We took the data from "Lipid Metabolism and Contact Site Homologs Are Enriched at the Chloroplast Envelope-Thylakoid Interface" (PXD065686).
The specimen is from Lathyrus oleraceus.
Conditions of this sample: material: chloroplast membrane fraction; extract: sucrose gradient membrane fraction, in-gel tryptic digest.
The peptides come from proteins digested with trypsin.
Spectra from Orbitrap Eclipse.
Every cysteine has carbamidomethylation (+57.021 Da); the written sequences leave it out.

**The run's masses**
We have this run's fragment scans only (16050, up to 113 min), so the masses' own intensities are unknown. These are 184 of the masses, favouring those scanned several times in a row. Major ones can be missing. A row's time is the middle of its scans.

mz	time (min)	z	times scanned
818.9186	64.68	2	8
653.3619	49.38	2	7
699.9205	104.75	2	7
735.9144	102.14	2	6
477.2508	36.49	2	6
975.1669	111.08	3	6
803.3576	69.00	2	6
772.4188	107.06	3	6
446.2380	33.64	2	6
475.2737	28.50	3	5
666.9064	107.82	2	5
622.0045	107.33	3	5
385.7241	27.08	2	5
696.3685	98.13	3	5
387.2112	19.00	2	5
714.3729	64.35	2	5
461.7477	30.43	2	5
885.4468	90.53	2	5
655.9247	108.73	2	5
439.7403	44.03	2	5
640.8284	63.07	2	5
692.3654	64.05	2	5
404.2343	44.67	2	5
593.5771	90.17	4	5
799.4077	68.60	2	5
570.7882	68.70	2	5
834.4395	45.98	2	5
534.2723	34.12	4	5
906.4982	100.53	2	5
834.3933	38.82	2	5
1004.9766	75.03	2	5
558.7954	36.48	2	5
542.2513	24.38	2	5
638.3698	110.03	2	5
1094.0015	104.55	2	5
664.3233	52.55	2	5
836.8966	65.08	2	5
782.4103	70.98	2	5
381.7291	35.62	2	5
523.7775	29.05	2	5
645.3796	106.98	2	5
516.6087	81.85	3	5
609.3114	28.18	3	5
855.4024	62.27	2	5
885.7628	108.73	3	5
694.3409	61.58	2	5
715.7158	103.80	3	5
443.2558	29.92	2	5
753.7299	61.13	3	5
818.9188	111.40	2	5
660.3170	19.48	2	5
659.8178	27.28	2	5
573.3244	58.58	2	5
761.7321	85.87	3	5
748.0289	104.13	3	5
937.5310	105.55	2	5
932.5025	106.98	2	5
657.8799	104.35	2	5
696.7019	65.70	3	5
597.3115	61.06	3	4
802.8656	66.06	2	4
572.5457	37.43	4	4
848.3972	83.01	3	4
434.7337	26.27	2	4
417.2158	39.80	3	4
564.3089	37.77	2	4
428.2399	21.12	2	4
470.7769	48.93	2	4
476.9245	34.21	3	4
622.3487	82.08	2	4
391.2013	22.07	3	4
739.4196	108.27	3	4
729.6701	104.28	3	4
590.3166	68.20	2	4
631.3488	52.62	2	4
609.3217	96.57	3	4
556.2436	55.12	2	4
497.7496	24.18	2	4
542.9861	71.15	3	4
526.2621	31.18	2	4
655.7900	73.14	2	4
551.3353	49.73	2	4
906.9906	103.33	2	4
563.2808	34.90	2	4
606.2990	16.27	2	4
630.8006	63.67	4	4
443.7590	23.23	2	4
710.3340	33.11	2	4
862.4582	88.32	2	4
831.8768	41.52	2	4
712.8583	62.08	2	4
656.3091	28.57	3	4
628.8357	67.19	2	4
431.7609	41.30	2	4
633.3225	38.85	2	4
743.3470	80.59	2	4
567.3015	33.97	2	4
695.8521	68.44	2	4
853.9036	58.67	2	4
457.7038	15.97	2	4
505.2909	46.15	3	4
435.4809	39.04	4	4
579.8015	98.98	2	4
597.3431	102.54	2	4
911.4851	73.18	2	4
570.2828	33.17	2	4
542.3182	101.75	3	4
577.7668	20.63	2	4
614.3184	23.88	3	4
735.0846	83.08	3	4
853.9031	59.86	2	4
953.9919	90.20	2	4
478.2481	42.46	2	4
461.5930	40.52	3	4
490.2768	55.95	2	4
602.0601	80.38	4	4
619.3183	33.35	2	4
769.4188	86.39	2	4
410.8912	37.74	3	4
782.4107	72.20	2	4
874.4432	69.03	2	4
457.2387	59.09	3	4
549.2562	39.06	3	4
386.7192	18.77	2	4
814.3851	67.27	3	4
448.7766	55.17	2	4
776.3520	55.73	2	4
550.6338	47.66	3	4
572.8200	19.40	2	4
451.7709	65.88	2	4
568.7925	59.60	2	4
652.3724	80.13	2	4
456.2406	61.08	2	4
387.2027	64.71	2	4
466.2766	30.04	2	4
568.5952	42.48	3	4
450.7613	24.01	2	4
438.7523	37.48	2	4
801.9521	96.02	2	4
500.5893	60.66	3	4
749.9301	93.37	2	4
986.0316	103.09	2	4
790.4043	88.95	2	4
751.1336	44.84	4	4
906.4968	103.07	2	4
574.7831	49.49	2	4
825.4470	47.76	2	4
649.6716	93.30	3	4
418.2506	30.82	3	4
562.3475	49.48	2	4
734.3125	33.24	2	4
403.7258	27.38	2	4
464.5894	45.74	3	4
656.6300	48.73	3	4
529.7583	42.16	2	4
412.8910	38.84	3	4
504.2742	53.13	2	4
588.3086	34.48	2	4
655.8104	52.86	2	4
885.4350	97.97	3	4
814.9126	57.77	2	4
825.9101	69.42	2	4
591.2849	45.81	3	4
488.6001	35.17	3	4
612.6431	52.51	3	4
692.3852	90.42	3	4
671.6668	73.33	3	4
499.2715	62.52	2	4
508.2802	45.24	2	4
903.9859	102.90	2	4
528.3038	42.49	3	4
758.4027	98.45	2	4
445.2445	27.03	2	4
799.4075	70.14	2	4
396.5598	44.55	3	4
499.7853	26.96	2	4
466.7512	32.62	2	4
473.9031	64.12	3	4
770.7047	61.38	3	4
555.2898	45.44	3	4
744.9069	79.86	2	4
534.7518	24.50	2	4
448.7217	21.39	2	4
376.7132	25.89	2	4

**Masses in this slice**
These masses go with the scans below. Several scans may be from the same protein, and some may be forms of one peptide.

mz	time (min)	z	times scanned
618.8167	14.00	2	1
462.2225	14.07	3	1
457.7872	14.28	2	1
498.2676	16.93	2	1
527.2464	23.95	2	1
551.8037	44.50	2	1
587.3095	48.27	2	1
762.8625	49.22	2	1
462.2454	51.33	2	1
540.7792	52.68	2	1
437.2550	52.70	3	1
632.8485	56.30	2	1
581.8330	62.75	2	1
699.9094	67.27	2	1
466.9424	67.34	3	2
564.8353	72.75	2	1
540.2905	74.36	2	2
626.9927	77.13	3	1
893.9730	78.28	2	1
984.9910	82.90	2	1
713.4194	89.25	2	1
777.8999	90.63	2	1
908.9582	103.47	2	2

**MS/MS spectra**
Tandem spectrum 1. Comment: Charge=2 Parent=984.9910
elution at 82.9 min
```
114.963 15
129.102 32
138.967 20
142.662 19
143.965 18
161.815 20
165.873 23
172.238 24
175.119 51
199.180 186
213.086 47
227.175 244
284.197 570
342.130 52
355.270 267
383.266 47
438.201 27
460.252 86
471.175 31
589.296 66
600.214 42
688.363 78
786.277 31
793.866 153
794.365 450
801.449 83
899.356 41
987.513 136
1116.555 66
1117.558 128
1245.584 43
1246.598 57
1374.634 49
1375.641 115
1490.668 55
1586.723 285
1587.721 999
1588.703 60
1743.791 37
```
Annotated peaks: 284.20 (b3) | 1586.72 (y14) | 355.27 (a4) | 227.18 (b2) | 199.18 (a2) | 793.87 (y14 2+) | 987.51 (y9) | 460.25 (y4) | 801.45 (y7) | 688.36 (y6) | 589.30 (y5) | 1116.56 (y10) | 1246.60 (y11 M+1) | 342.13 (int(PDE)) | 175.12 (y1) | 1374.63 (y12) | 383.27 (b4) | 213.09 (int(PD)) | 1245.58 (y11) | 600.21 (int(PDEEE)) | 471.18 (int(PDEE))
Best candidate: ILGVPDEEEGEIVEGVER - 0.99
Source protein: Adenine nucleotide transporter bt1 (KIW84_060801, A0A9D4W3W1)

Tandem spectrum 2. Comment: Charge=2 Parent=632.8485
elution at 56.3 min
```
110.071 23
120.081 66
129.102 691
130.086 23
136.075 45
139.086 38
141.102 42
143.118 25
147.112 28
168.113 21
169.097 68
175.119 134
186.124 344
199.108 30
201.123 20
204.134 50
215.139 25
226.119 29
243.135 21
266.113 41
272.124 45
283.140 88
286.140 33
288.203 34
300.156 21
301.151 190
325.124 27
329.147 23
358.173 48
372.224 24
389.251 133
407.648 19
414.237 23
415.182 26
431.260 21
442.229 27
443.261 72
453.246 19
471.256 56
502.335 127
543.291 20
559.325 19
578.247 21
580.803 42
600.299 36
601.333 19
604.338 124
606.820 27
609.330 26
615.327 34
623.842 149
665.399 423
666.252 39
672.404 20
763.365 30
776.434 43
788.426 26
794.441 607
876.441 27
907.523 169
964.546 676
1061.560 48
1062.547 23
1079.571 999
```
Annotated peaks: 1079.57 (y9) | 964.55 (y8) | 794.44 (y6) | 665.40 (y5) | 186.12 (b2) | 301.15 (b3) | 907.52 (y7) | 623.84 (precursor-H2O 2+) | 175.12 (y1) | 389.25 (y3) | 502.34 (y4) | 604.34 (y10 2+) | 283.14 (b3-H2O) | 443.26 (a5) | 169.10 (b2-NH3) | 471.26 (b5) | 358.17 (b4) | 1061.56 (y9-H2O) | 136.08 (immonium Y) | 776.43 (y6-H2O) | 600.30 (b6) | 288.20 (y2) | 286.14 (int(DGL)) | 763.37 (b7) | 876.44 (b8) | 415.18 (int(DGLE)) | 215.14 (int(IT)) | 372.22 (y3-NH3) | 1062.55 (y9-NH3) | 414.24 (int(KDGL)) | 300.16 (int(GLE)) | 168.11 (b2-H2O) | 243.14 (int(LE)) | 453.25 (b5-H2O)
Best candidate: GKDGLEYITLR - 0.99
Source protein: 20 kDa chaperonin, chloroplastic (KIW84_013778, A0A9D5GY82)

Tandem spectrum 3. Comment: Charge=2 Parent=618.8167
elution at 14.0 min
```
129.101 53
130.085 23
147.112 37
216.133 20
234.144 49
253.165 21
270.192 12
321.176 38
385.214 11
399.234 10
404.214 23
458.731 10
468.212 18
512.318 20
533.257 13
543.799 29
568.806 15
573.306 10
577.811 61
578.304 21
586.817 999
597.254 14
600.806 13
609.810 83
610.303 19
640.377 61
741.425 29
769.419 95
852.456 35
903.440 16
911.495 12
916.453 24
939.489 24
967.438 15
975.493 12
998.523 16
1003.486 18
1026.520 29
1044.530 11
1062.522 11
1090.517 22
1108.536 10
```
Annotated peaks: 586.82 (precursor-CH4SO 2+) | 769.42 (b6) | 609.81 (precursor-H2O 2+) | 640.38 (b5) | 129.10 (y1-H2O) | 234.14 (y2) | 321.18 (y3) | 147.11 (y1) | 852.46 (b7-CH4SO) | 1026.52 (b9-CH4SO) | 741.43 (a6) | 939.49 (b8-CH4SO) | 916.45 (b7) | 404.21 (y4-CH4SO) | 130.09 (y1-NH3) | 1090.52 (b9) | 253.17 (b2-NH3) | 512.32 (b4) | 216.13 (y2-H2O) | 610.30 (precursor-NH3 2+) | 1003.49 (b8) | 468.21 (y4) | 903.44 (y8-CH4SO) | 967.44 (y8) | 597.25 (y5) | 533.26 (y5-CH4SO) | 975.49 (a8) | 270.19 (b2) | 385.21 (b6 2+) | 1062.52 (a9) | 458.73 (b7 2+) | 399.23 (b3)
Best candidate: LRELQEM[+15.9949]SSK - 0.99
Source protein: Inactive ATP-dependent zinc metalloprotease FTSHI 2 (KIW84_058165, A0A9D5APW6)

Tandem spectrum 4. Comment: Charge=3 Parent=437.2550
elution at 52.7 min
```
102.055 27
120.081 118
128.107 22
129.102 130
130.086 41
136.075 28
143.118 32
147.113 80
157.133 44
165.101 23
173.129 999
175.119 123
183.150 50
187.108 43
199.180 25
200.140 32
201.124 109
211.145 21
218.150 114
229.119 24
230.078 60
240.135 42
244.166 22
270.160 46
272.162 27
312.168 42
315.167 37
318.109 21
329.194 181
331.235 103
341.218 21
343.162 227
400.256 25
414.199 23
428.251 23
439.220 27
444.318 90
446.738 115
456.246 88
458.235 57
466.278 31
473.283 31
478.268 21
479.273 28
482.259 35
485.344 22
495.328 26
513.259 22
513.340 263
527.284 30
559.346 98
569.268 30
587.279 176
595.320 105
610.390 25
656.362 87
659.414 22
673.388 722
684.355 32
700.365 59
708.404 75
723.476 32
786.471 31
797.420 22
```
Annotated peaks: 513.34 (b5) | 329.19 (y3) | 587.28 (y5) | 175.12 (y1) | 700.37 (y6) | 458.24 (y4) | 312.17 (y3-NH3) | 723.48 (b7) | 569.27 (y5-H2O) | 102.06 (immonium E) | 272.16 (int(TLG)) | 495.33 (b5-H2O) | 400.26 (b4) | 610.39 (b6) | 165.10 (y3 2+) | 797.42 (y7) | 485.34 (a5)
Best candidate: KTLGLPLEEPGR - 0.99
Source protein: Protein PLASTID TRANSCRIPTIONALLY ACTIVE 10 (KIW84_054056, A0A9D5AHM6)

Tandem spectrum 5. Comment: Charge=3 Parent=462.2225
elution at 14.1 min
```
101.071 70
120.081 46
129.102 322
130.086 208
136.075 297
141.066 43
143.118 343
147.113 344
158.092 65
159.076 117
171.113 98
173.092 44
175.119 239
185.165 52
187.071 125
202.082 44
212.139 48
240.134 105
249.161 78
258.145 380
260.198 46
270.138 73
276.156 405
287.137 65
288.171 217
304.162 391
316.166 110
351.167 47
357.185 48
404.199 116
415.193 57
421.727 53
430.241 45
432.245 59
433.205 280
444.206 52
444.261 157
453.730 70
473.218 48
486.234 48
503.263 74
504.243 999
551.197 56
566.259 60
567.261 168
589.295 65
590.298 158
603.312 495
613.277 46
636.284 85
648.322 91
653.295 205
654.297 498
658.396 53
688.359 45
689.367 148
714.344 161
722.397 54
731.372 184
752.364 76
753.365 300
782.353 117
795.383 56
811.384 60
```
Annotated peaks: 504.24 (y4) | 654.30 (b5) | 603.31 (y5) | 304.16 (y2) | 143.12 (int(VA-CO)) | 136.08 (immonium Y) | 433.21 (y3) | 175.12 (y1) | 731.37 (y6) | 567.26 (b4) | 714.34 (y6-NH3) | 590.30 (b5-CH4SO) | 782.35 (b6) | 404.20 (b3) | 171.11 (int(VA)) | 636.28 (b5-H2O) | 503.26 (b4-CH4SO) | 101.07 (immonium Q) | 287.14 (y2-NH3) | 158.09 (y1-NH3) | 415.19 (y3-H2O) | 357.19 (y6-H2O 2+) | 486.23 (y4-H2O) | 212.14 (b2-CH4SO)
Best candidate: M[+15.9949]KQYSQVAEER - 0.99
Source protein: Small ribosomal subunit protein uS5c (KIW84_072995, A0A9D4ZVY5)

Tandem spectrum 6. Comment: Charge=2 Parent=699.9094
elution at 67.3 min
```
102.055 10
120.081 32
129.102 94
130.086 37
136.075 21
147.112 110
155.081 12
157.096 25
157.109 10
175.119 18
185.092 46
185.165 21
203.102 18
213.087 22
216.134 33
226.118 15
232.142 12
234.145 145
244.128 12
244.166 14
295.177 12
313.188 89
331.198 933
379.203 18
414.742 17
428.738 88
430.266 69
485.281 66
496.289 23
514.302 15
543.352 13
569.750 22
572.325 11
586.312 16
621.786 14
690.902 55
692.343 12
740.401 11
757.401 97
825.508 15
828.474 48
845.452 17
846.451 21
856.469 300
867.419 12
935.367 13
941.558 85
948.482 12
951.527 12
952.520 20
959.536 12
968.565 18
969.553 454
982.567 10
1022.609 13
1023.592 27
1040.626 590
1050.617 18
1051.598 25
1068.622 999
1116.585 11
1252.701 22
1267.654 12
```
Annotated peaks: 1068.62 (b10) | 331.20 (y3) | 1040.63 (a10) | 969.55 (b9) | 856.47 (b8) | 234.15 (y2) | 147.11 (y1) | 757.40 (b7) | 129.10 (y1-H2O) | 313.19 (y3-H2O) | 428.74 (b8 2+) | 941.56 (a9) | 430.27 (y4) | 485.28 (b9 2+) | 690.90 (precursor-H2O 2+) | 828.47 (a8) | 185.09 (int(PS)) | 130.09 (y1-NH3) | 216.13 (y2-H2O) | 120.08 (immonium F) | 157.10 (int(GV)) | 1051.60 (b10-NH3) | 496.29 (b4) | 1252.70 (b12) | 952.52 (b9-NH3) | 379.20 (b7 2+) | 1050.62 (b10-H2O) | 543.35 (y5) | 102.06 (immonium E)
Best candidate: RPLEGFGVLVPSK - 0.99
Source protein: Protoporphyrinogen oxidase (KIW84_035326, A0A9D4Y5T2)

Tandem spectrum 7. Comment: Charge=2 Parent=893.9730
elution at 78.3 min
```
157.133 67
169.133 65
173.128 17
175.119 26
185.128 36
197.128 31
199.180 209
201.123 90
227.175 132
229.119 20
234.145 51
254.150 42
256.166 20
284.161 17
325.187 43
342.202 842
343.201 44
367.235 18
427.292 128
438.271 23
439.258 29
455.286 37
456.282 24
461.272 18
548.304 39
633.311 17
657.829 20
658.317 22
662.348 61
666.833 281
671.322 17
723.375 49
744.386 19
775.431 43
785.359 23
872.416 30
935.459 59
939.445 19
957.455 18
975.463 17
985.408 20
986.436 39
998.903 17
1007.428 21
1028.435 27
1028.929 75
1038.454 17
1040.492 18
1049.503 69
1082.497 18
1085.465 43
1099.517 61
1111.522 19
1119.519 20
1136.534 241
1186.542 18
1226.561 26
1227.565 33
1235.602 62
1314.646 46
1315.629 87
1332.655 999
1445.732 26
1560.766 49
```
Annotated peaks: 1332.66 (y12) | 342.20 (b3) | 666.83 (y12 2+) | 1136.53 (y10) | 199.18 (a2) | 227.18 (b2) | 427.29 (a4) | 201.12 (int(IS)) | 1315.63 (y12-NH3) | 1049.50 (y9) | 169.13 (int(PV-CO)) | 1235.60 (y11) | 662.35 (y6) | 935.46 (y8) | 234.15 (y2) | 1560.77 (y14) | 723.38 (y13 2+) | 1314.65 (y12-H2O) | 775.43 (y7) | 548.30 (y5) | 455.29 (b4) | 197.13 (int(PV)) | 439.26 (int(IDIP)) | 1445.73 (y13) | 658.32 (y12-NH3 2+) | 657.83 (y12-H2O 2+) | 229.12 (int(ID)) | 1119.52 (y10-NH3) | 461.27 (y4) | 173.13 (int(IS-CO)) | 671.32 (int(PVSNCL)) | 284.16 (int(PVS))
Best candidate: LIDIPVSNCLNSNISK - 0.99
Source protein: Glucose-1-phosphate adenylyltransferase (KIW84_053106, A0A9D5AFT4)

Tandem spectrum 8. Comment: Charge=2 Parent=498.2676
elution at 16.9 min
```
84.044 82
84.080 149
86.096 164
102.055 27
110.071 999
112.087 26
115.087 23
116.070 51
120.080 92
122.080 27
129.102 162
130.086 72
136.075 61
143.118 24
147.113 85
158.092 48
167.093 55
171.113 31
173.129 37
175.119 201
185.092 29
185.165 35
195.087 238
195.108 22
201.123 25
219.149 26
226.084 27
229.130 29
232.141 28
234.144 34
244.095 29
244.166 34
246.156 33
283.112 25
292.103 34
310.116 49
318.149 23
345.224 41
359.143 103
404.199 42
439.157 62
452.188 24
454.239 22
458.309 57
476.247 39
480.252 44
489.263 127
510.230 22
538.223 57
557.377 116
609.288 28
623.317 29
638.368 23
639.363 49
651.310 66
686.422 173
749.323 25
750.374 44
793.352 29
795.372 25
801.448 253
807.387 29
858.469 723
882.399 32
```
Annotated peaks: 110.07 (immonium H) | 858.47 (y8) | 801.45 (y7) | 195.09 (b2) | 175.12 (y1) | 686.42 (y6) | 86.10 (immonium L/I) | 489.26 (precursor-H2O 2+) | 557.38 (y5) | 84.04 (immonium E-H2O) | 651.31 (b6) | 439.16 (b4) | 458.31 (y4) | 538.22 (b5) | 167.09 (a2) | 310.12 (b3) | 158.09 (y1-NH3) | 750.37 (b7) | 345.22 (y3) | 292.10 (b3-H2O) | 246.16 (y2) | 171.11 (int(VA)) | 229.13 (y2-NH3) | 623.32 (a6) | 102.06 (immonium E) | 112.09 (immonium R-NH3) | 143.12 (int(VA-CO)) | 510.23 (a5)
Best candidate: HGDEVLVAR - 0.99
Source protein: GTP-binding protein OBGC2 (KIW84_060152, A0A9D4VZ99)

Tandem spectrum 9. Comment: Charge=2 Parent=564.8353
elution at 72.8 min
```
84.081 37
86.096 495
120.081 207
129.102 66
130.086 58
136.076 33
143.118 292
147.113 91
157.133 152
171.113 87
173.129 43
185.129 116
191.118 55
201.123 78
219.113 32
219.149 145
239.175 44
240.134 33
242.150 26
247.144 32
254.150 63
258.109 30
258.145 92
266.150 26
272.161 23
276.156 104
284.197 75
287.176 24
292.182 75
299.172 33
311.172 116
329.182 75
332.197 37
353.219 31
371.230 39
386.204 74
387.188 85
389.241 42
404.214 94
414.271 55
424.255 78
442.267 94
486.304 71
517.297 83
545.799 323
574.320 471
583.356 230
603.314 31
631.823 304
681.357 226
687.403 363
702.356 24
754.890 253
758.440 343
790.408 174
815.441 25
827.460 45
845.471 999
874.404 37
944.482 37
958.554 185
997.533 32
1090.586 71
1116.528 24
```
Annotated peaks: 845.47 (y8) | 86.10 (immonium L/I) | 574.32 (y5) | 687.40 (y6) | 758.44 (y7) | 143.12 (a2) | 958.55 (y9) | 276.16 (y2) | 404.21 (y3) | 442.27 (b5) | 258.15 (y2-H2O) | 147.11 (y1) | 171.11 (b2) | 387.19 (y3-NH3) | 517.30 (y4) | 424.26 (b5-H2O) | 201.12 (int(IS)) | 329.18 (int(SALG)) | 284.20 (b3) | 386.20 (y3-H2O) | 129.10 (y1-H2O) | 254.15 (int(ISA-H2O)) | 130.09 (y1-NH3) | 414.27 (a5) | 827.46 (y8-H2O) | 173.13 (int(IS-CO)) | 371.23 (b4) | 84.08 (immonium K-NH3) | 299.17 (int(GLQ)) | 353.22 (b4-H2O) | 258.11 (int(QE)) | 242.15 (int(LQ)) | 272.16 (int(ISA))
Best candidate: GLISALGLQEK - 0.99
Source protein: Protoporphyrinogen oxidase (KIW84_035326, A0A9D4Y5T2)
Apparently also in the isolation window: IAFVGDGPYRVELEK [z=3] - 185.13 (b2) | 332.20 (b3) | 389.24 (y3) | 603.31 (b6) | 1090.59 (y9)

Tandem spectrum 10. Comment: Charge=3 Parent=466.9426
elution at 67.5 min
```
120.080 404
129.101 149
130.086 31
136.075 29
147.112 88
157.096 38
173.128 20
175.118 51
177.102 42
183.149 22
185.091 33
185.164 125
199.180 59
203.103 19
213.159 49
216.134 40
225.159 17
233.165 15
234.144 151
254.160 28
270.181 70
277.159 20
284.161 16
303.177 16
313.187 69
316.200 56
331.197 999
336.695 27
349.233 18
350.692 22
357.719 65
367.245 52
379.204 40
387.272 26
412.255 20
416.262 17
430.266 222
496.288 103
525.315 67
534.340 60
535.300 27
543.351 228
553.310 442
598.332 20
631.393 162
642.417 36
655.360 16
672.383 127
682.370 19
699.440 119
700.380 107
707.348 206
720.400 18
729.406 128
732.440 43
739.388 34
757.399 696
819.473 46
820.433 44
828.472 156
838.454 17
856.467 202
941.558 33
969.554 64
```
Same neutral mass as scan 6, in a different charge state and at about the same time. Recurring here: scan 6's b7 2+, b8, b9, y1, y2, y3, y4 and y5.
Annotated peaks: 331.20 (y3) | 757.40 (b7) | 553.31 (b5) | 120.08 (immonium F) | 543.35 (y5) | 430.27 (y4) | 856.47 (b8) | 828.47 (a8) | 234.14 (y2) | 129.10 (y1-H2O) | 729.41 (a7) | 672.38 (a6) | 185.16 (int(VL-CO)) | 699.44 (y7) | 700.38 (b6) | 496.29 (b4) | 147.11 (y1) | 270.18 (int(GVL)) | 313.19 (y3-H2O) | 525.32 (a5) | 969.55 (b9) | 367.25 (b3) | 175.12 (b3-H2O 2+) | 213.16 (int(VL)) | 216.13 (y2-H2O) | 379.20 (b7 2+) | 157.10 (y3-H2O 2+) | 642.42 (y6) | 739.39 (b7-H2O) | 185.09 (int(PS)) | 941.56 (a9) | 130.09 (y1-NH3) | 254.16 (b2) | 535.30 (b5-H2O) | 350.69 (b6 2+) | 277.16 (b5 2+) | 412.26 (y4-H2O) | 682.37 (b6-H2O) | 349.23 (b3-H2O) | 838.45 (b8-H2O) | 284.16 (int(VPS))
Best candidate: RPLEGFGVLVPSK - 0.99
Source protein: Protoporphyrinogen oxidase (KIW84_035326, A0A9D4Y5T2)

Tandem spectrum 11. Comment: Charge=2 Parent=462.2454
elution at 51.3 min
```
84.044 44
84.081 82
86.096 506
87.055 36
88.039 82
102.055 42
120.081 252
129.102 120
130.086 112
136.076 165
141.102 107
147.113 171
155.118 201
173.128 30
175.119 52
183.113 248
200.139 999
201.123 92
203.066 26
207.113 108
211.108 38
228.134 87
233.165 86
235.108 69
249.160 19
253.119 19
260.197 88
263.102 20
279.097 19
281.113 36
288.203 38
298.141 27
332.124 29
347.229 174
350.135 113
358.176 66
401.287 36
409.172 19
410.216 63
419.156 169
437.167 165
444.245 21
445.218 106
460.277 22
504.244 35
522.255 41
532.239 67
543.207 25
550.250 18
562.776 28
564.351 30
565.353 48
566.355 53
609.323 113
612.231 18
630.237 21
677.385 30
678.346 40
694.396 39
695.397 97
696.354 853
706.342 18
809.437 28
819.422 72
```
Annotated peaks: 200.14 (a2) | 696.35 (y6) | 86.10 (immonium L/I) | 120.08 (immonium F) | 183.11 (int(IS-H2O)) | 347.23 (y3) | 147.11 (y1) | 437.17 (int(SFDS)) | 129.10 (y1-H2O) | 350.14 (int(SFD)) | 609.32 (y5) | 130.09 (y1-NH3) | 207.11 (int(SF-CO)) | 201.12 (int(IS)) | 260.20 (y2) | 228.13 (b2) | 88.04 (immonium D) | 84.08 (immonium K-NH3) | 235.11 (int(SF)) | 678.35 (y6-H2O) | 211.11 (b2-NH3) | 87.06 (a1) | 173.13 (int(IS-CO)) | 332.12 (int(SFD-H2O)) | 809.44 (y7) | 298.14 (b3-NH3) | 203.07 (int(DS)) | 444.25 (y4-H2O) | 263.10 (int(FD))
Best candidate: NISFDSIK - 0.99
Source protein: Protein-S-isoprenylcysteine O-methyltransferase (KIW84_044580, A0A9D4XKX7)

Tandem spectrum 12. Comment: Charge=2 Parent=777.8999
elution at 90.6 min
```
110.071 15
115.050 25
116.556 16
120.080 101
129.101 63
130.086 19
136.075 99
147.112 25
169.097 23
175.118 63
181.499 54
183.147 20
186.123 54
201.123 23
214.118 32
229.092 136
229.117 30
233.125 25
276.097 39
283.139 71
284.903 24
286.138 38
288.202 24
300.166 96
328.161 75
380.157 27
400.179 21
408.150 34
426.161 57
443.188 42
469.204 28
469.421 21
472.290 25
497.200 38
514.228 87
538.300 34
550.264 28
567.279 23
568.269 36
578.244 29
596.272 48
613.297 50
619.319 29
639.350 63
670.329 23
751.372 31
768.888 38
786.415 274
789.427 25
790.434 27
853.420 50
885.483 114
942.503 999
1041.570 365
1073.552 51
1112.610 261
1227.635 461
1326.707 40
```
Annotated peaks: 942.50 (y8) | 1227.64 (y11) | 1041.57 (y9) | 786.42 (y6) | 1112.61 (y10) | 229.09 (b3) | 885.48 (y7) | 120.08 (immonium F) | 136.08 (immonium Y) | 300.17 (a4) | 514.23 (b6) | 328.16 (b4) | 175.12 (y1) | 639.35 (y5) | 426.16 (b5-NH3) | 186.12 (int(NV-CO)) | 613.30 (b7) | 596.27 (b7-NH3) | 443.19 (b5) | 1326.71 (y12) | 497.20 (b6-NH3) | 768.89 (precursor-H2O 2+) | 286.14 (int(VDA)) | 538.30 (y4) | 214.12 (int(NV)) | 751.37 (b9-H2O) | 115.05 (b2) | 288.20 (y2)
Best candidate: GGNVDAVGVFTSYLR - 0.99
Source protein: GTP-binding protein OBGC2 (KIW84_060152, A0A9D4VZ99)

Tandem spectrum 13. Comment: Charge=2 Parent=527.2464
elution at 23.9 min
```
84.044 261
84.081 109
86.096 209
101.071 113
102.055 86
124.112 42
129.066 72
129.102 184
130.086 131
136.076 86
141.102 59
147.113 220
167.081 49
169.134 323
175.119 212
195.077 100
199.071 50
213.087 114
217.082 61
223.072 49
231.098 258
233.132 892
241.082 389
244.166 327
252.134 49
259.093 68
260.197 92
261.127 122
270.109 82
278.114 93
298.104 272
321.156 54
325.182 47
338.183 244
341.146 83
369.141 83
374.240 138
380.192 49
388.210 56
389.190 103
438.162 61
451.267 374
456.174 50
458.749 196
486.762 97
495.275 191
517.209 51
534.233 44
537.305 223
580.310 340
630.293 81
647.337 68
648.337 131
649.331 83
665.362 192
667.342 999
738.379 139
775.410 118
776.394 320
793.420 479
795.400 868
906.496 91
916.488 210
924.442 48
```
Annotated peaks: 667.34 (y5) | 795.40 (y7) | 241.08 (b2-H2O) | 451.27 (y3) | 580.31 (y4) | 298.10 (b3-H2O) | 84.04 (immonium E-H2O) | 231.10 (a2) | 338.18 (y2) | 175.12 (y1) | 86.10 (immonium L/I) | 738.38 (y6) | 101.07 (int(GA-CO)) | 102.06 (a1) | 136.08 (immonium Y) | 369.14 (b4-H2O) | 649.33 (y5-H2O) | 129.07 (int(GA)) | 259.09 (b2) | 217.08 (int(SE)) | 321.16 (y2-NH3) | 456.17 (b5-H2O) | 199.07 (int(SE-H2O)) | 924.44 (y8)
Best candidate: EEGASELYR - 0.99
Source protein: Adenine nucleotide transporter bt1 (KIW84_060801, A0A9D4W3W1)
Apparently also in the isolation window: M[+15.9949]IQQYNIK [z=2] - 147.11 (y1) | 260.20 (y2) | 261.13 (b2) | 374.24 (y3) | 537.31 (y4) | 665.36 (y5) | 793.42 (y6)

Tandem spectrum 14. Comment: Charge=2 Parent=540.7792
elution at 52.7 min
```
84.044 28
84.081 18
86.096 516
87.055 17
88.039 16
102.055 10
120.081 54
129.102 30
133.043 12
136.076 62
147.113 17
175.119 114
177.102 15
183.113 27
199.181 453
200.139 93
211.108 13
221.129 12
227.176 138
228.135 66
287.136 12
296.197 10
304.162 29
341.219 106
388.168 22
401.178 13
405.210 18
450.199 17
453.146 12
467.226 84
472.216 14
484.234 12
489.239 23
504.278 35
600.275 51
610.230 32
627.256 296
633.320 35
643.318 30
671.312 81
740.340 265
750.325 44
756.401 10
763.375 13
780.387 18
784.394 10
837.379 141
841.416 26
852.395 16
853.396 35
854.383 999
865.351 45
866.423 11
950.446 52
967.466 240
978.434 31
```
Annotated peaks: 854.38 (y6) | 86.10 (immonium L/I) | 199.18 (a2) | 627.26 (y4) | 740.34 (y5) | 967.47 (y7) | 227.18 (b2) | 175.12 (y1) | 341.22 (b3) | 200.14 (int(LN-CO)) | 467.23 (y3) | 228.14 (int(LN)) | 136.08 (immonium Y) | 950.45 (y7-NH3) | 610.23 (y4-NH3) | 304.16 (y2) | 84.04 (immonium E-H2O) | 388.17 (int(NLC)) | 450.20 (y3-NH3) | 87.06 (immonium N) | 484.23 (y7 2+) | 287.14 (y2-NH3) | 133.04 (immonium C(cam)) | 453.15 (int(CYE)) | 102.06 (immonium E)
Best candidate: ILNLCYER - 0.99
Source protein: Inactive ATP-dependent zinc metalloprotease FTSHI 2 (KIW84_058165, A0A9D5APW6)

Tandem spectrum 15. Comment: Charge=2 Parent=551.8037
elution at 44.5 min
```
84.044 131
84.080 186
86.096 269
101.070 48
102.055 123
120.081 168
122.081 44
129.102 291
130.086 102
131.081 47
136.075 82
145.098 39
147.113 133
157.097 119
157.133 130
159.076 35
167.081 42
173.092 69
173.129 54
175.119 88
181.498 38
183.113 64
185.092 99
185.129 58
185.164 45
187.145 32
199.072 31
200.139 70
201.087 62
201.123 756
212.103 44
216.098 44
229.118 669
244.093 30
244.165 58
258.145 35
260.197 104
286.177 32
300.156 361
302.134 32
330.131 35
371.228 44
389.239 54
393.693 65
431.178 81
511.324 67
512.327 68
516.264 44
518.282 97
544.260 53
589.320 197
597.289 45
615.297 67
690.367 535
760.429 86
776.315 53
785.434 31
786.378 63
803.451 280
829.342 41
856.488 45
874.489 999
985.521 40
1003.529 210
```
Annotated peaks: 874.49 (y8) | 201.12 (a2) | 229.12 (b2) | 690.37 (y6) | 300.16 (b3) | 129.10 (y1-H2O) | 803.45 (y7) | 86.10 (immonium L/I) | 1003.53 (y9) | 589.32 (y5) | 84.08 (immonium K-NH3) | 147.11 (y1) | 84.04 (immonium E-H2O) | 157.13 (int(AL-CO)) | 102.06 (immonium E) | 260.20 (y2) | 130.09 (y1-NH3) | 518.28 (y4) | 431.18 (int(TAEE)) | 173.09 (int(TA)) | 201.09 (int(EA)) | 185.13 (int(AL)) | 389.24 (y3) | 371.23 (y3-H2O) | 985.52 (y9-H2O) | 145.10 (int(TA-CO)) | 330.13 (int(AEE)) | 302.13 (int(TAE)) | 286.18 (int(ALT)) | 785.43 (y7-H2O)
Best candidate: VEALTAEELK - 0.99
Source protein: Inactive ATP-dependent zinc metalloprotease FTSHI 2 (KIW84_058165, A0A9D5APW6)

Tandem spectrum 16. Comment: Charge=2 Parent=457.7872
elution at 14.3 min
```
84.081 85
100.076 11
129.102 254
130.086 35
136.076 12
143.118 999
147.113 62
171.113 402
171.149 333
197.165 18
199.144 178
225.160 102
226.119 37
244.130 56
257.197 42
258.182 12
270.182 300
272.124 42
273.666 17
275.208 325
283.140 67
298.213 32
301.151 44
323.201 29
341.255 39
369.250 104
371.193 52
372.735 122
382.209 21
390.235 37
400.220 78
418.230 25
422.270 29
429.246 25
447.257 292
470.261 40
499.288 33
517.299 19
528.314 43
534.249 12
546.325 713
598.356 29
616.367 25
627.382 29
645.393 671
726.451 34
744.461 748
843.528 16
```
Annotated peaks: 143.12 (a2) | 744.46 (y7) | 546.33 (y5) | 645.39 (y6) | 171.11 (b2) | 171.15 (int(VV-CO)) | 275.21 (y2) | 270.18 (b3) | 447.26 (y4) | 129.10 (y1-H2O) | 199.14 (int(VV)) | 372.74 (y7 2+) | 369.25 (b4) | 84.08 (immonium K-NH3) | 400.22 (int(VGDK)) | 147.11 (y1) | 244.13 (int(DK)) | 371.19 (int(VVGD)) | 301.15 (int(GDK)) | 528.31 (y5-H2O) | 257.20 (y2-H2O) | 272.12 (int(VGD)) | 341.26 (a4) | 390.24 (y3) | 130.09 (y1-NH3) | 726.45 (y7-H2O) | 298.21 (int(VVV)) | 422.27 (y8 2+) | 323.20 (y6 2+) | 627.38 (y6-H2O) | 429.25 (y4-H2O) | 273.67 (y5 2+) | 843.53 (y8) | 258.18 (y2-NH3)
Best candidate: AVVVVGDKK - 0.99
Source protein: Small ribosomal subunit protein uS5c (KIW84_072995, A0A9D4ZVY5)

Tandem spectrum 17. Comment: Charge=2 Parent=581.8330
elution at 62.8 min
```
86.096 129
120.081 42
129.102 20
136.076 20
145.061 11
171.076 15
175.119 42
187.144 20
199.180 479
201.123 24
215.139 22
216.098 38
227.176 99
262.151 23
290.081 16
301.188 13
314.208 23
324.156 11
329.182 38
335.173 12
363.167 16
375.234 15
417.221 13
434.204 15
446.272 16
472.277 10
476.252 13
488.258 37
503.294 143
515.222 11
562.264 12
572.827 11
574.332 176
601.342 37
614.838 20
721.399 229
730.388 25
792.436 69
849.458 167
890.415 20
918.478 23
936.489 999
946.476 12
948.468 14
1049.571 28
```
Annotated peaks: 936.49 (y10) | 199.18 (a2) | 721.40 (y7) | 574.33 (y6) | 849.46 (y9) | 503.29 (y5) | 86.10 (immonium L/I) | 227.18 (b2) | 792.44 (y8) | 175.12 (y1) | 120.08 (immonium F) | 329.18 (int(ISGA)) | 216.10 (int(SGA)) | 1049.57 (y11) | 201.12 (int(IS)) | 918.48 (y10-H2O) | 262.15 (y2) | 314.21 (b3) | 363.17 (int(SGAF)) | 446.27 (y4) | 375.23 (y3) | 145.06 (int(SG)) | 572.83 (precursor-H2O 2+)
Best candidate: LISGAFAGAISR - 0.99
Source protein: Adenine nucleotide transporter bt1 (KIW84_060801, A0A9D4W3W1)

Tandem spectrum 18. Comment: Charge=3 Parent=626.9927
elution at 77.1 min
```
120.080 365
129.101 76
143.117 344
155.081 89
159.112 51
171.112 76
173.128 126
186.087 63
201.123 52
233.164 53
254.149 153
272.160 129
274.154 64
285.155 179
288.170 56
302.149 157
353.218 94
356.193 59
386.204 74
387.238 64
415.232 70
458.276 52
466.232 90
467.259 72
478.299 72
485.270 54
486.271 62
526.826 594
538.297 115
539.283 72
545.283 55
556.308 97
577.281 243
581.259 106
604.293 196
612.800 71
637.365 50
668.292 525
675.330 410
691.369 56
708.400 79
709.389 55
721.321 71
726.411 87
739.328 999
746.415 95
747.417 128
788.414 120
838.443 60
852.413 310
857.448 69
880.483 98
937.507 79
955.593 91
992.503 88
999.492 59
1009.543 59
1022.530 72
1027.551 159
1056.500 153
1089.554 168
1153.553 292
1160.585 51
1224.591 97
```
Annotated peaks: 739.33 (y7) | 668.29 (y6) | 675.33 (y7-CH4SO) | 120.08 (immonium F) | 143.12 (a2) | 852.41 (y8) | 1153.55 (y11) | 577.28 (y11 2+) | 604.29 (y6-CH4SO) | 285.16 (int(VNA)) | 1089.55 (y11-CH4SO) | 1027.55 (b11) | 302.15 (int(PGF)) | 254.15 (b3-H2O) | 1056.50 (y10) | 272.16 (b3) | 788.41 (y8-CH4SO) | 538.30 (b6-H2O) | 581.26 (y5) | 880.48 (b10) | 556.31 (b6) | 1224.59 (y12) | 353.22 (b4-H2O) | 466.23 (y4) | 155.08 (int(PG)) | 992.50 (y10-CH4SO) | 726.41 (b8) | 708.40 (b8-H2O) | 171.11 (b2) | 129.10 (y1-H2O) | 386.20 (int(TVNA)) | 539.28 (b6-NH3) | 467.26 (b5-H2O) | 612.80 (y12 2+) | 721.32 (y7-H2O) | 415.23 (int(PGFI)) | 186.09 (int(NA)) | 486.27 (int(PGFIA)) | 356.19 (int(NAVA)) | 1009.54 (b11-H2O) | 709.39 (b8-NH3) | 545.28 (y11-CH4SO 2+) | 485.27 (b5) | 201.12 (y2-NH3) | 1160.59 (y12-CH4SO) | 637.37 (b7-H2O)
Best candidate: GITVNAVAPGFIASDM[+15.9949]TAK - 0.99
Source protein: 3-oxoacyl-[acyl-carrier-protein] reductase (KIW84_052854, A0A9D5AFT2)

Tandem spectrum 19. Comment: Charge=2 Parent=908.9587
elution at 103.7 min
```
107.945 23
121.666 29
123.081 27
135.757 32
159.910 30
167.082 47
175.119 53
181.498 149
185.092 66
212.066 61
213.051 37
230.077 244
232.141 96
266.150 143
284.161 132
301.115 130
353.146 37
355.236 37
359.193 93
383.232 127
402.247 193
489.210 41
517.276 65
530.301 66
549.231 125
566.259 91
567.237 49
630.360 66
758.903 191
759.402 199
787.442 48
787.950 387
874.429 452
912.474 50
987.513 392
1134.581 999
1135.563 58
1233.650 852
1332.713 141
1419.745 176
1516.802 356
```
Annotated peaks: 1134.58 (y10) | 1233.65 (y11) | 874.43 (y8) | 987.51 (y9) | 1516.80 (y14) | 230.08 (b2) | 759.40 (y7) | 402.25 (y4) | 758.90 (y14 2+) | 1419.75 (y13) | 266.15 (int(PSV-H2O)) | 1332.71 (y12) | 284.16 (int(PSV)) | 301.12 (b3) | 383.23 (int(PSVV)) | 232.14 (y2) | 566.26 (b6-H2O) | 630.36 (y6) | 185.09 (int(PS)) | 530.30 (int(PSVVF)) | 517.28 (y5) | 212.07 (b2-H2O) | 175.12 (y1) | 567.24 (b6-NH3) | 167.08 (int(PS-H2O)) | 213.05 (b2-NH3)
Best candidate: DNAPSVVFIDELDAVGR - 0.99
Source protein: Inactive ATP-dependent zinc metalloprotease FTSHI 2 (KIW84_058165, A0A9D5APW6)

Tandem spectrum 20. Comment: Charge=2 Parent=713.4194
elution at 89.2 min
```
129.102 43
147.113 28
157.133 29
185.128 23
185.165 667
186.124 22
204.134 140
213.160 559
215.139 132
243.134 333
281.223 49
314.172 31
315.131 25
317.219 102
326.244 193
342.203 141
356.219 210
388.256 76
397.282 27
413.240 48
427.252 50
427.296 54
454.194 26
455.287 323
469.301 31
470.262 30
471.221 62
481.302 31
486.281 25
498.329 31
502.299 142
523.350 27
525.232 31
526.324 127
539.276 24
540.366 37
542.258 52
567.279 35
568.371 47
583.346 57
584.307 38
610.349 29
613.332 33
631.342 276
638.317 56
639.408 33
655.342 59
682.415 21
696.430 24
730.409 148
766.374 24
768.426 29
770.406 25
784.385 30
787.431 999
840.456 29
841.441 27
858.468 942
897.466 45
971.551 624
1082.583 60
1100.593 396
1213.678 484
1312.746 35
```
Annotated peaks: 787.43 (y8) | 858.47 (y9) | 185.17 (a2) | 971.55 (y10) | 213.16 (b2) | 1213.68 (y12) | 1100.59 (y11) | 243.13 (int(LE)) | 455.29 (b4) | 631.34 (y6) | 356.22 (int(LEL)) | 326.24 (b3) | 730.41 (y7) | 502.30 (y5) | 342.20 (int(VLE)) | 204.13 (y2) | 215.14 (int(LE-CO)) | 317.22 (y3) | 388.26 (y4) | 1082.58 (y11-H2O) | 568.37 (b5) | 129.10 (y1-H2O) | 1312.75 (y13) | 639.41 (b6) | 613.33 (y6-H2O) | 314.17 (int(ELA)) | 840.46 (y9-H2O) | 157.13 (int(LA-CO)) | 147.11 (y1) | 841.44 (y9-NH3) | 315.13 (int(ENA)) | 486.28 (y10 2+) | 770.41 (y8-NH3) | 696.43 (b7) | 185.13 (int(LA)) | 186.12 (y2-H2O)
Best candidate: IVLELAGVENALGK - 0.99
Source protein: Small ribosomal subunit protein uS5c (KIW84_072995, A0A9D4ZVY5)

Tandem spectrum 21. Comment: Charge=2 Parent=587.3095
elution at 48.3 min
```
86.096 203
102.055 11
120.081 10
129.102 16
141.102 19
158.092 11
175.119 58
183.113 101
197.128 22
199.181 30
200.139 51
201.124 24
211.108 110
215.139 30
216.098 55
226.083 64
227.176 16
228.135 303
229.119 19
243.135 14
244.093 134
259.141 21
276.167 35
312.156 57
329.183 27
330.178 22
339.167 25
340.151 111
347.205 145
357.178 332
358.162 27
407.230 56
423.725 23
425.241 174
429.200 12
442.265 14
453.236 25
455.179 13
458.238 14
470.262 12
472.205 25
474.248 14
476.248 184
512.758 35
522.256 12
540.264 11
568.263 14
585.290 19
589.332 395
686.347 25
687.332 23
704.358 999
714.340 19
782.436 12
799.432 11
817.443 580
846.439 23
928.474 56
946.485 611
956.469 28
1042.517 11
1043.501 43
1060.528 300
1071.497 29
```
Annotated peaks: 704.36 (y6) | 946.49 (y8) | 817.44 (y7) | 589.33 (y5) | 357.18 (b3) | 228.14 (b2) | 1060.53 (y9) | 86.10 (immonium L/I) | 476.25 (y4) | 347.21 (y3) | 244.09 (int(NE)) | 340.15 (b3-NH3) | 211.11 (b2-NH3) | 226.08 (int(NE-H2O)) | 175.12 (y1) | 928.47 (y8-H2O) | 216.10 (int(NE-CO)) | 200.14 (a2) | 1043.50 (y9-NH3) | 276.17 (y2) | 215.14 (int(EI-CO)) | 329.18 (a3) | 358.16 (int(EID)) | 339.17 (b3-H2O) | 686.35 (y6-H2O) | 453.24 (b4-NH3) | 472.21 (int(NEID)) | 201.12 (int(ID-CO)) | 687.33 (y6-NH3) | 330.18 (y3-NH3) | 259.14 (y2-NH3) | 585.29 (b5) | 229.12 (int(ID)) | 568.26 (b5-NH3) | 442.27 (a4) | 458.24 (y4-H2O) | 243.14 (int(EI)) | 522.26 (y9-NH3 2+) | 429.20 (int(DLEA)) | 470.26 (b4) | 1042.52 (y9-H2O) | 102.06 (immonium E) | 799.43 (y7-H2O) | 158.09 (y1-NH3)
Best candidate: INEIDLEATR - 0.99
Source protein: Inactive ATP-dependent zinc metalloprotease FTSHI 2 (KIW84_058165, A0A9D5APW6)

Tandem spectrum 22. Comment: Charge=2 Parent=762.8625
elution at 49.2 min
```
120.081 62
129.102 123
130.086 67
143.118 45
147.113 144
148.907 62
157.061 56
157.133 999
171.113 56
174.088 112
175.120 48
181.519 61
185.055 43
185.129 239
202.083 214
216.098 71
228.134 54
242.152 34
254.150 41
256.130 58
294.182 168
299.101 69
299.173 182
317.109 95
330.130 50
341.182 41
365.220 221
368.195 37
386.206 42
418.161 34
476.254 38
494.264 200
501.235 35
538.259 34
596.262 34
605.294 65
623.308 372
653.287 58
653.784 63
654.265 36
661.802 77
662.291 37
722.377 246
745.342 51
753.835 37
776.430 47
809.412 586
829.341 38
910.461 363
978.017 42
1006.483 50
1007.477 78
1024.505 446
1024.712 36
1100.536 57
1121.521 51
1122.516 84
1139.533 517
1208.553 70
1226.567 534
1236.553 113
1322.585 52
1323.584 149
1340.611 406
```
Annotated peaks: 157.13 (a2) | 809.41 (y7) | 1226.57 (y11) | 1139.53 (y10) | 1024.51 (y9) | 1340.61 (y12) | 623.31 (y5) | 910.46 (y8) | 722.38 (y6) | 185.13 (b2) | 365.22 (y3) | 202.08 (int(NS)) | 494.26 (y4) | 299.17 (b3) | 294.18 (y2) | 1323.58 (y12-NH3) | 147.11 (y1) | 129.10 (y1-H2O) | 174.09 (int(NS-CO)) | 317.11 (int(NSD)) | 1122.52 (y10-NH3) | 1007.48 (y9-NH3) | 661.80 (y12-H2O 2+) | 216.10 (int(NT)) | 1208.55 (y11-H2O) | 299.10 (int(NSD-H2O)) | 130.09 (y1-NH3) | 605.29 (y5-H2O) | 120.08 (immonium F) | 228.13 (int(IN)) | 1322.59 (y12-H2O) | 1121.52 (y10-H2O) | 330.13 (int(EEA)) | 1006.48 (y9-H2O) | 386.21 (b4) | 476.25 (y4-H2O) | 662.29 (y12-NH3 2+) | 368.20 (b4-H2O) | 501.24 (b5) | 418.16 (int(SDNT))
Best candidate: AINSDNTSVEEAFK - 0.99
Source protein: FAD-binding domain-containing protein (KIW84_025148, A0A9D4YHF4)

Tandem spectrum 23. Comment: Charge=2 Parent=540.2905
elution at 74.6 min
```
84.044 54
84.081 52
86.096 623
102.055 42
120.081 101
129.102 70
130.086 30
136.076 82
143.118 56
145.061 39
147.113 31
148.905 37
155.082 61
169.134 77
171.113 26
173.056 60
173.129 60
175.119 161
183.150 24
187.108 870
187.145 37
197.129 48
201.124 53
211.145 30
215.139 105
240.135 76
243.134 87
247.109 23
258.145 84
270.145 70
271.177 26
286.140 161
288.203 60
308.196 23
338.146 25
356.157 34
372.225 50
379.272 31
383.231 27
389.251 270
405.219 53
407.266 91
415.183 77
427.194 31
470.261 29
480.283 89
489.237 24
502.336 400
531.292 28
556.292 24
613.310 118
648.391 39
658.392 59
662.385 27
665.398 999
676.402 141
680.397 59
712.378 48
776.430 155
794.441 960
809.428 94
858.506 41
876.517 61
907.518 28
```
Relative to scan 2, this peptide measures about 185.12 Da lighter. The peaks in common include that scan's y1, y2, y3, y4, y5, y6 and y7. Moved by the same mass: that scan's b4 to 173.06 (b2 here), b5 to 286.14 (b3 here), b6 to 415.18 (b4 here).
Annotated peaks: 665.40 (y5) | 794.44 (y6) | 86.10 (immonium L/I) | 502.34 (y4) | 389.25 (y3) | 286.14 (b3) | 175.12 (y1) | 776.43 (y6-H2O) | 215.14 (int(IT)) | 243.13 (int(LE)) | 258.15 (a3) | 136.08 (immonium Y) | 415.18 (b4) | 173.06 (b2) | 288.20 (y2) | 143.12 (int(GL-CO)) | 84.04 (immonium E-H2O) | 372.23 (y3-NH3) | 197.13 (int(IT-H2O)) | 102.06 (immonium E) | 145.06 (a2) | 187.15 (int(IT-CO)) | 907.52 (y7) | 271.18 (y2-NH3) | 171.11 (int(GL))
Best candidate: DGLEYITLR - 0.99
Source protein: 20 kDa chaperonin, chloroplastic (KIW84_013778, A0A9D5GY82)

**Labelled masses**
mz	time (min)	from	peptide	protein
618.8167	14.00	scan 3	LRELQEM[+15.9949]SSK	Inactive ATP-dependent zinc metalloprotease FTSHI 2 (A0A9D5APW6)
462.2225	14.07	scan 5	M[+15.9949]KQYSQVAEER	Small ribosomal subunit protein uS5c (A0A9D4ZVY5)
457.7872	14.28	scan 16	AVVVVGDKK	Small ribosomal subunit protein uS5c (A0A9D4ZVY5)
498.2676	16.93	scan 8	HGDEVLVAR	GTP-binding protein OBGC2 (A0A9D4VZ99)
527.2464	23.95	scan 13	EEGASELYR	Adenine nucleotide transporter bt1 (A0A9D4W3W1)
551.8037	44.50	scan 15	VEALTAEELK	Inactive ATP-dependent zinc metalloprotease FTSHI 2 (A0A9D5APW6)
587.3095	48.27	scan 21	INEIDLEATR	Inactive ATP-dependent zinc metalloprotease FTSHI 2 (A0A9D5APW6)
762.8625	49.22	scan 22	AINSDNTSVEEAFK	FAD-binding domain-containing protein (A0A9D4YHF4)
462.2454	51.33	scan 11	NISFDSIK	Protein-S-isoprenylcysteine O-methyltransferase (A0A9D4XKX7)
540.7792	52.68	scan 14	ILNLCYER	Inactive ATP-dependent zinc metalloprotease FTSHI 2 (A0A9D5APW6)
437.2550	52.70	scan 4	KTLGLPLEEPGR	Protein PLASTID TRANSCRIPTIONALLY ACTIVE 10 (A0A9D5AHM6)
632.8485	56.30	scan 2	GKDGLEYITLR	20 kDa chaperonin, chloroplastic (A0A9D5GY82)
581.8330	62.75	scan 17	LISGAFAGAISR	Adenine nucleotide transporter bt1 (A0A9D4W3W1)
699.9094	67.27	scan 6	RPLEGFGVLVPSK	Protoporphyrinogen oxidase (A0A9D4Y5T2)
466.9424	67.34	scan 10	RPLEGFGVLVPSK	Protoporphyrinogen oxidase (A0A9D4Y5T2)
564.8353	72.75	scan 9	GLISALGLQEK	Protoporphyrinogen oxidase (A0A9D4Y5T2)
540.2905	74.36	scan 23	DGLEYITLR	20 kDa chaperonin, chloroplastic (A0A9D5GY82)
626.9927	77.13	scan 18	GITVNAVAPGFIASDM[+15.9949]TAK	3-oxoacyl-[acyl-carrier-protein] reductase (A0A9D5AFT2)
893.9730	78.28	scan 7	LIDIPVSNCLNSNISK	Glucose-1-phosphate adenylyltransferase (A0A9D5AFT4)
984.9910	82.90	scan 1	ILGVPDEEEGEIVEGVER	Adenine nucleotide transporter bt1 (A0A9D4W3W1)
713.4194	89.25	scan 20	IVLELAGVENALGK	Small ribosomal subunit protein uS5c (A0A9D4ZVY5)
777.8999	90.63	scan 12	GGNVDAVGVFTSYLR	GTP-binding protein OBGC2 (A0A9D4VZ99)
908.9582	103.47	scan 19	DNAPSVVFIDELDAVGR	Inactive ATP-dependent zinc metalloprotease FTSHI 2 (A0A9D5APW6)

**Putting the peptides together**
- Scans 1, 13 and 17: 3 peptides of Adenine nucleotide transporter bt1 (KIW84_060801, A0A9D4W3W1). These scans cover residues 99-116, 137-148 and 275-283 of its 415 residues.
- Scans 2 and 23: 2 peptides of 20 kDa chaperonin, chloroplastic (KIW84_013778, A0A9D5GY82). These scans cover residues 235-245 of its 254 residues.
- Scans 3, 14, 15, 19 and 21: 5 peptides of Inactive ATP-dependent zinc metalloprotease FTSHI 2 (KIW84_058165, A0A9D5APW6). These scans cover residues 101-110, 515-531, 800-817 and 872-881 of its 888 residues.
- Scans 5, 16 and 20: 3 peptides of Small ribosomal subunit protein uS5c (KIW84_072995, A0A9D4ZVY5). These scans cover residues 182-190, 261-274 and 295-305 of its 314 residues.
- Scans 6, 9 and 10: 2 peptides of Protoporphyrinogen oxidase (KIW84_035326, A0A9D4Y5T2). These scans cover residues 80-90 and 348-360 of its 502 residues.
- Scans 8 and 12: 2 peptides of GTP-binding protein OBGC2 (KIW84_060152, A0A9D4VZ99). These scans cover residues 160-174 and 206-214 of its 494 residues.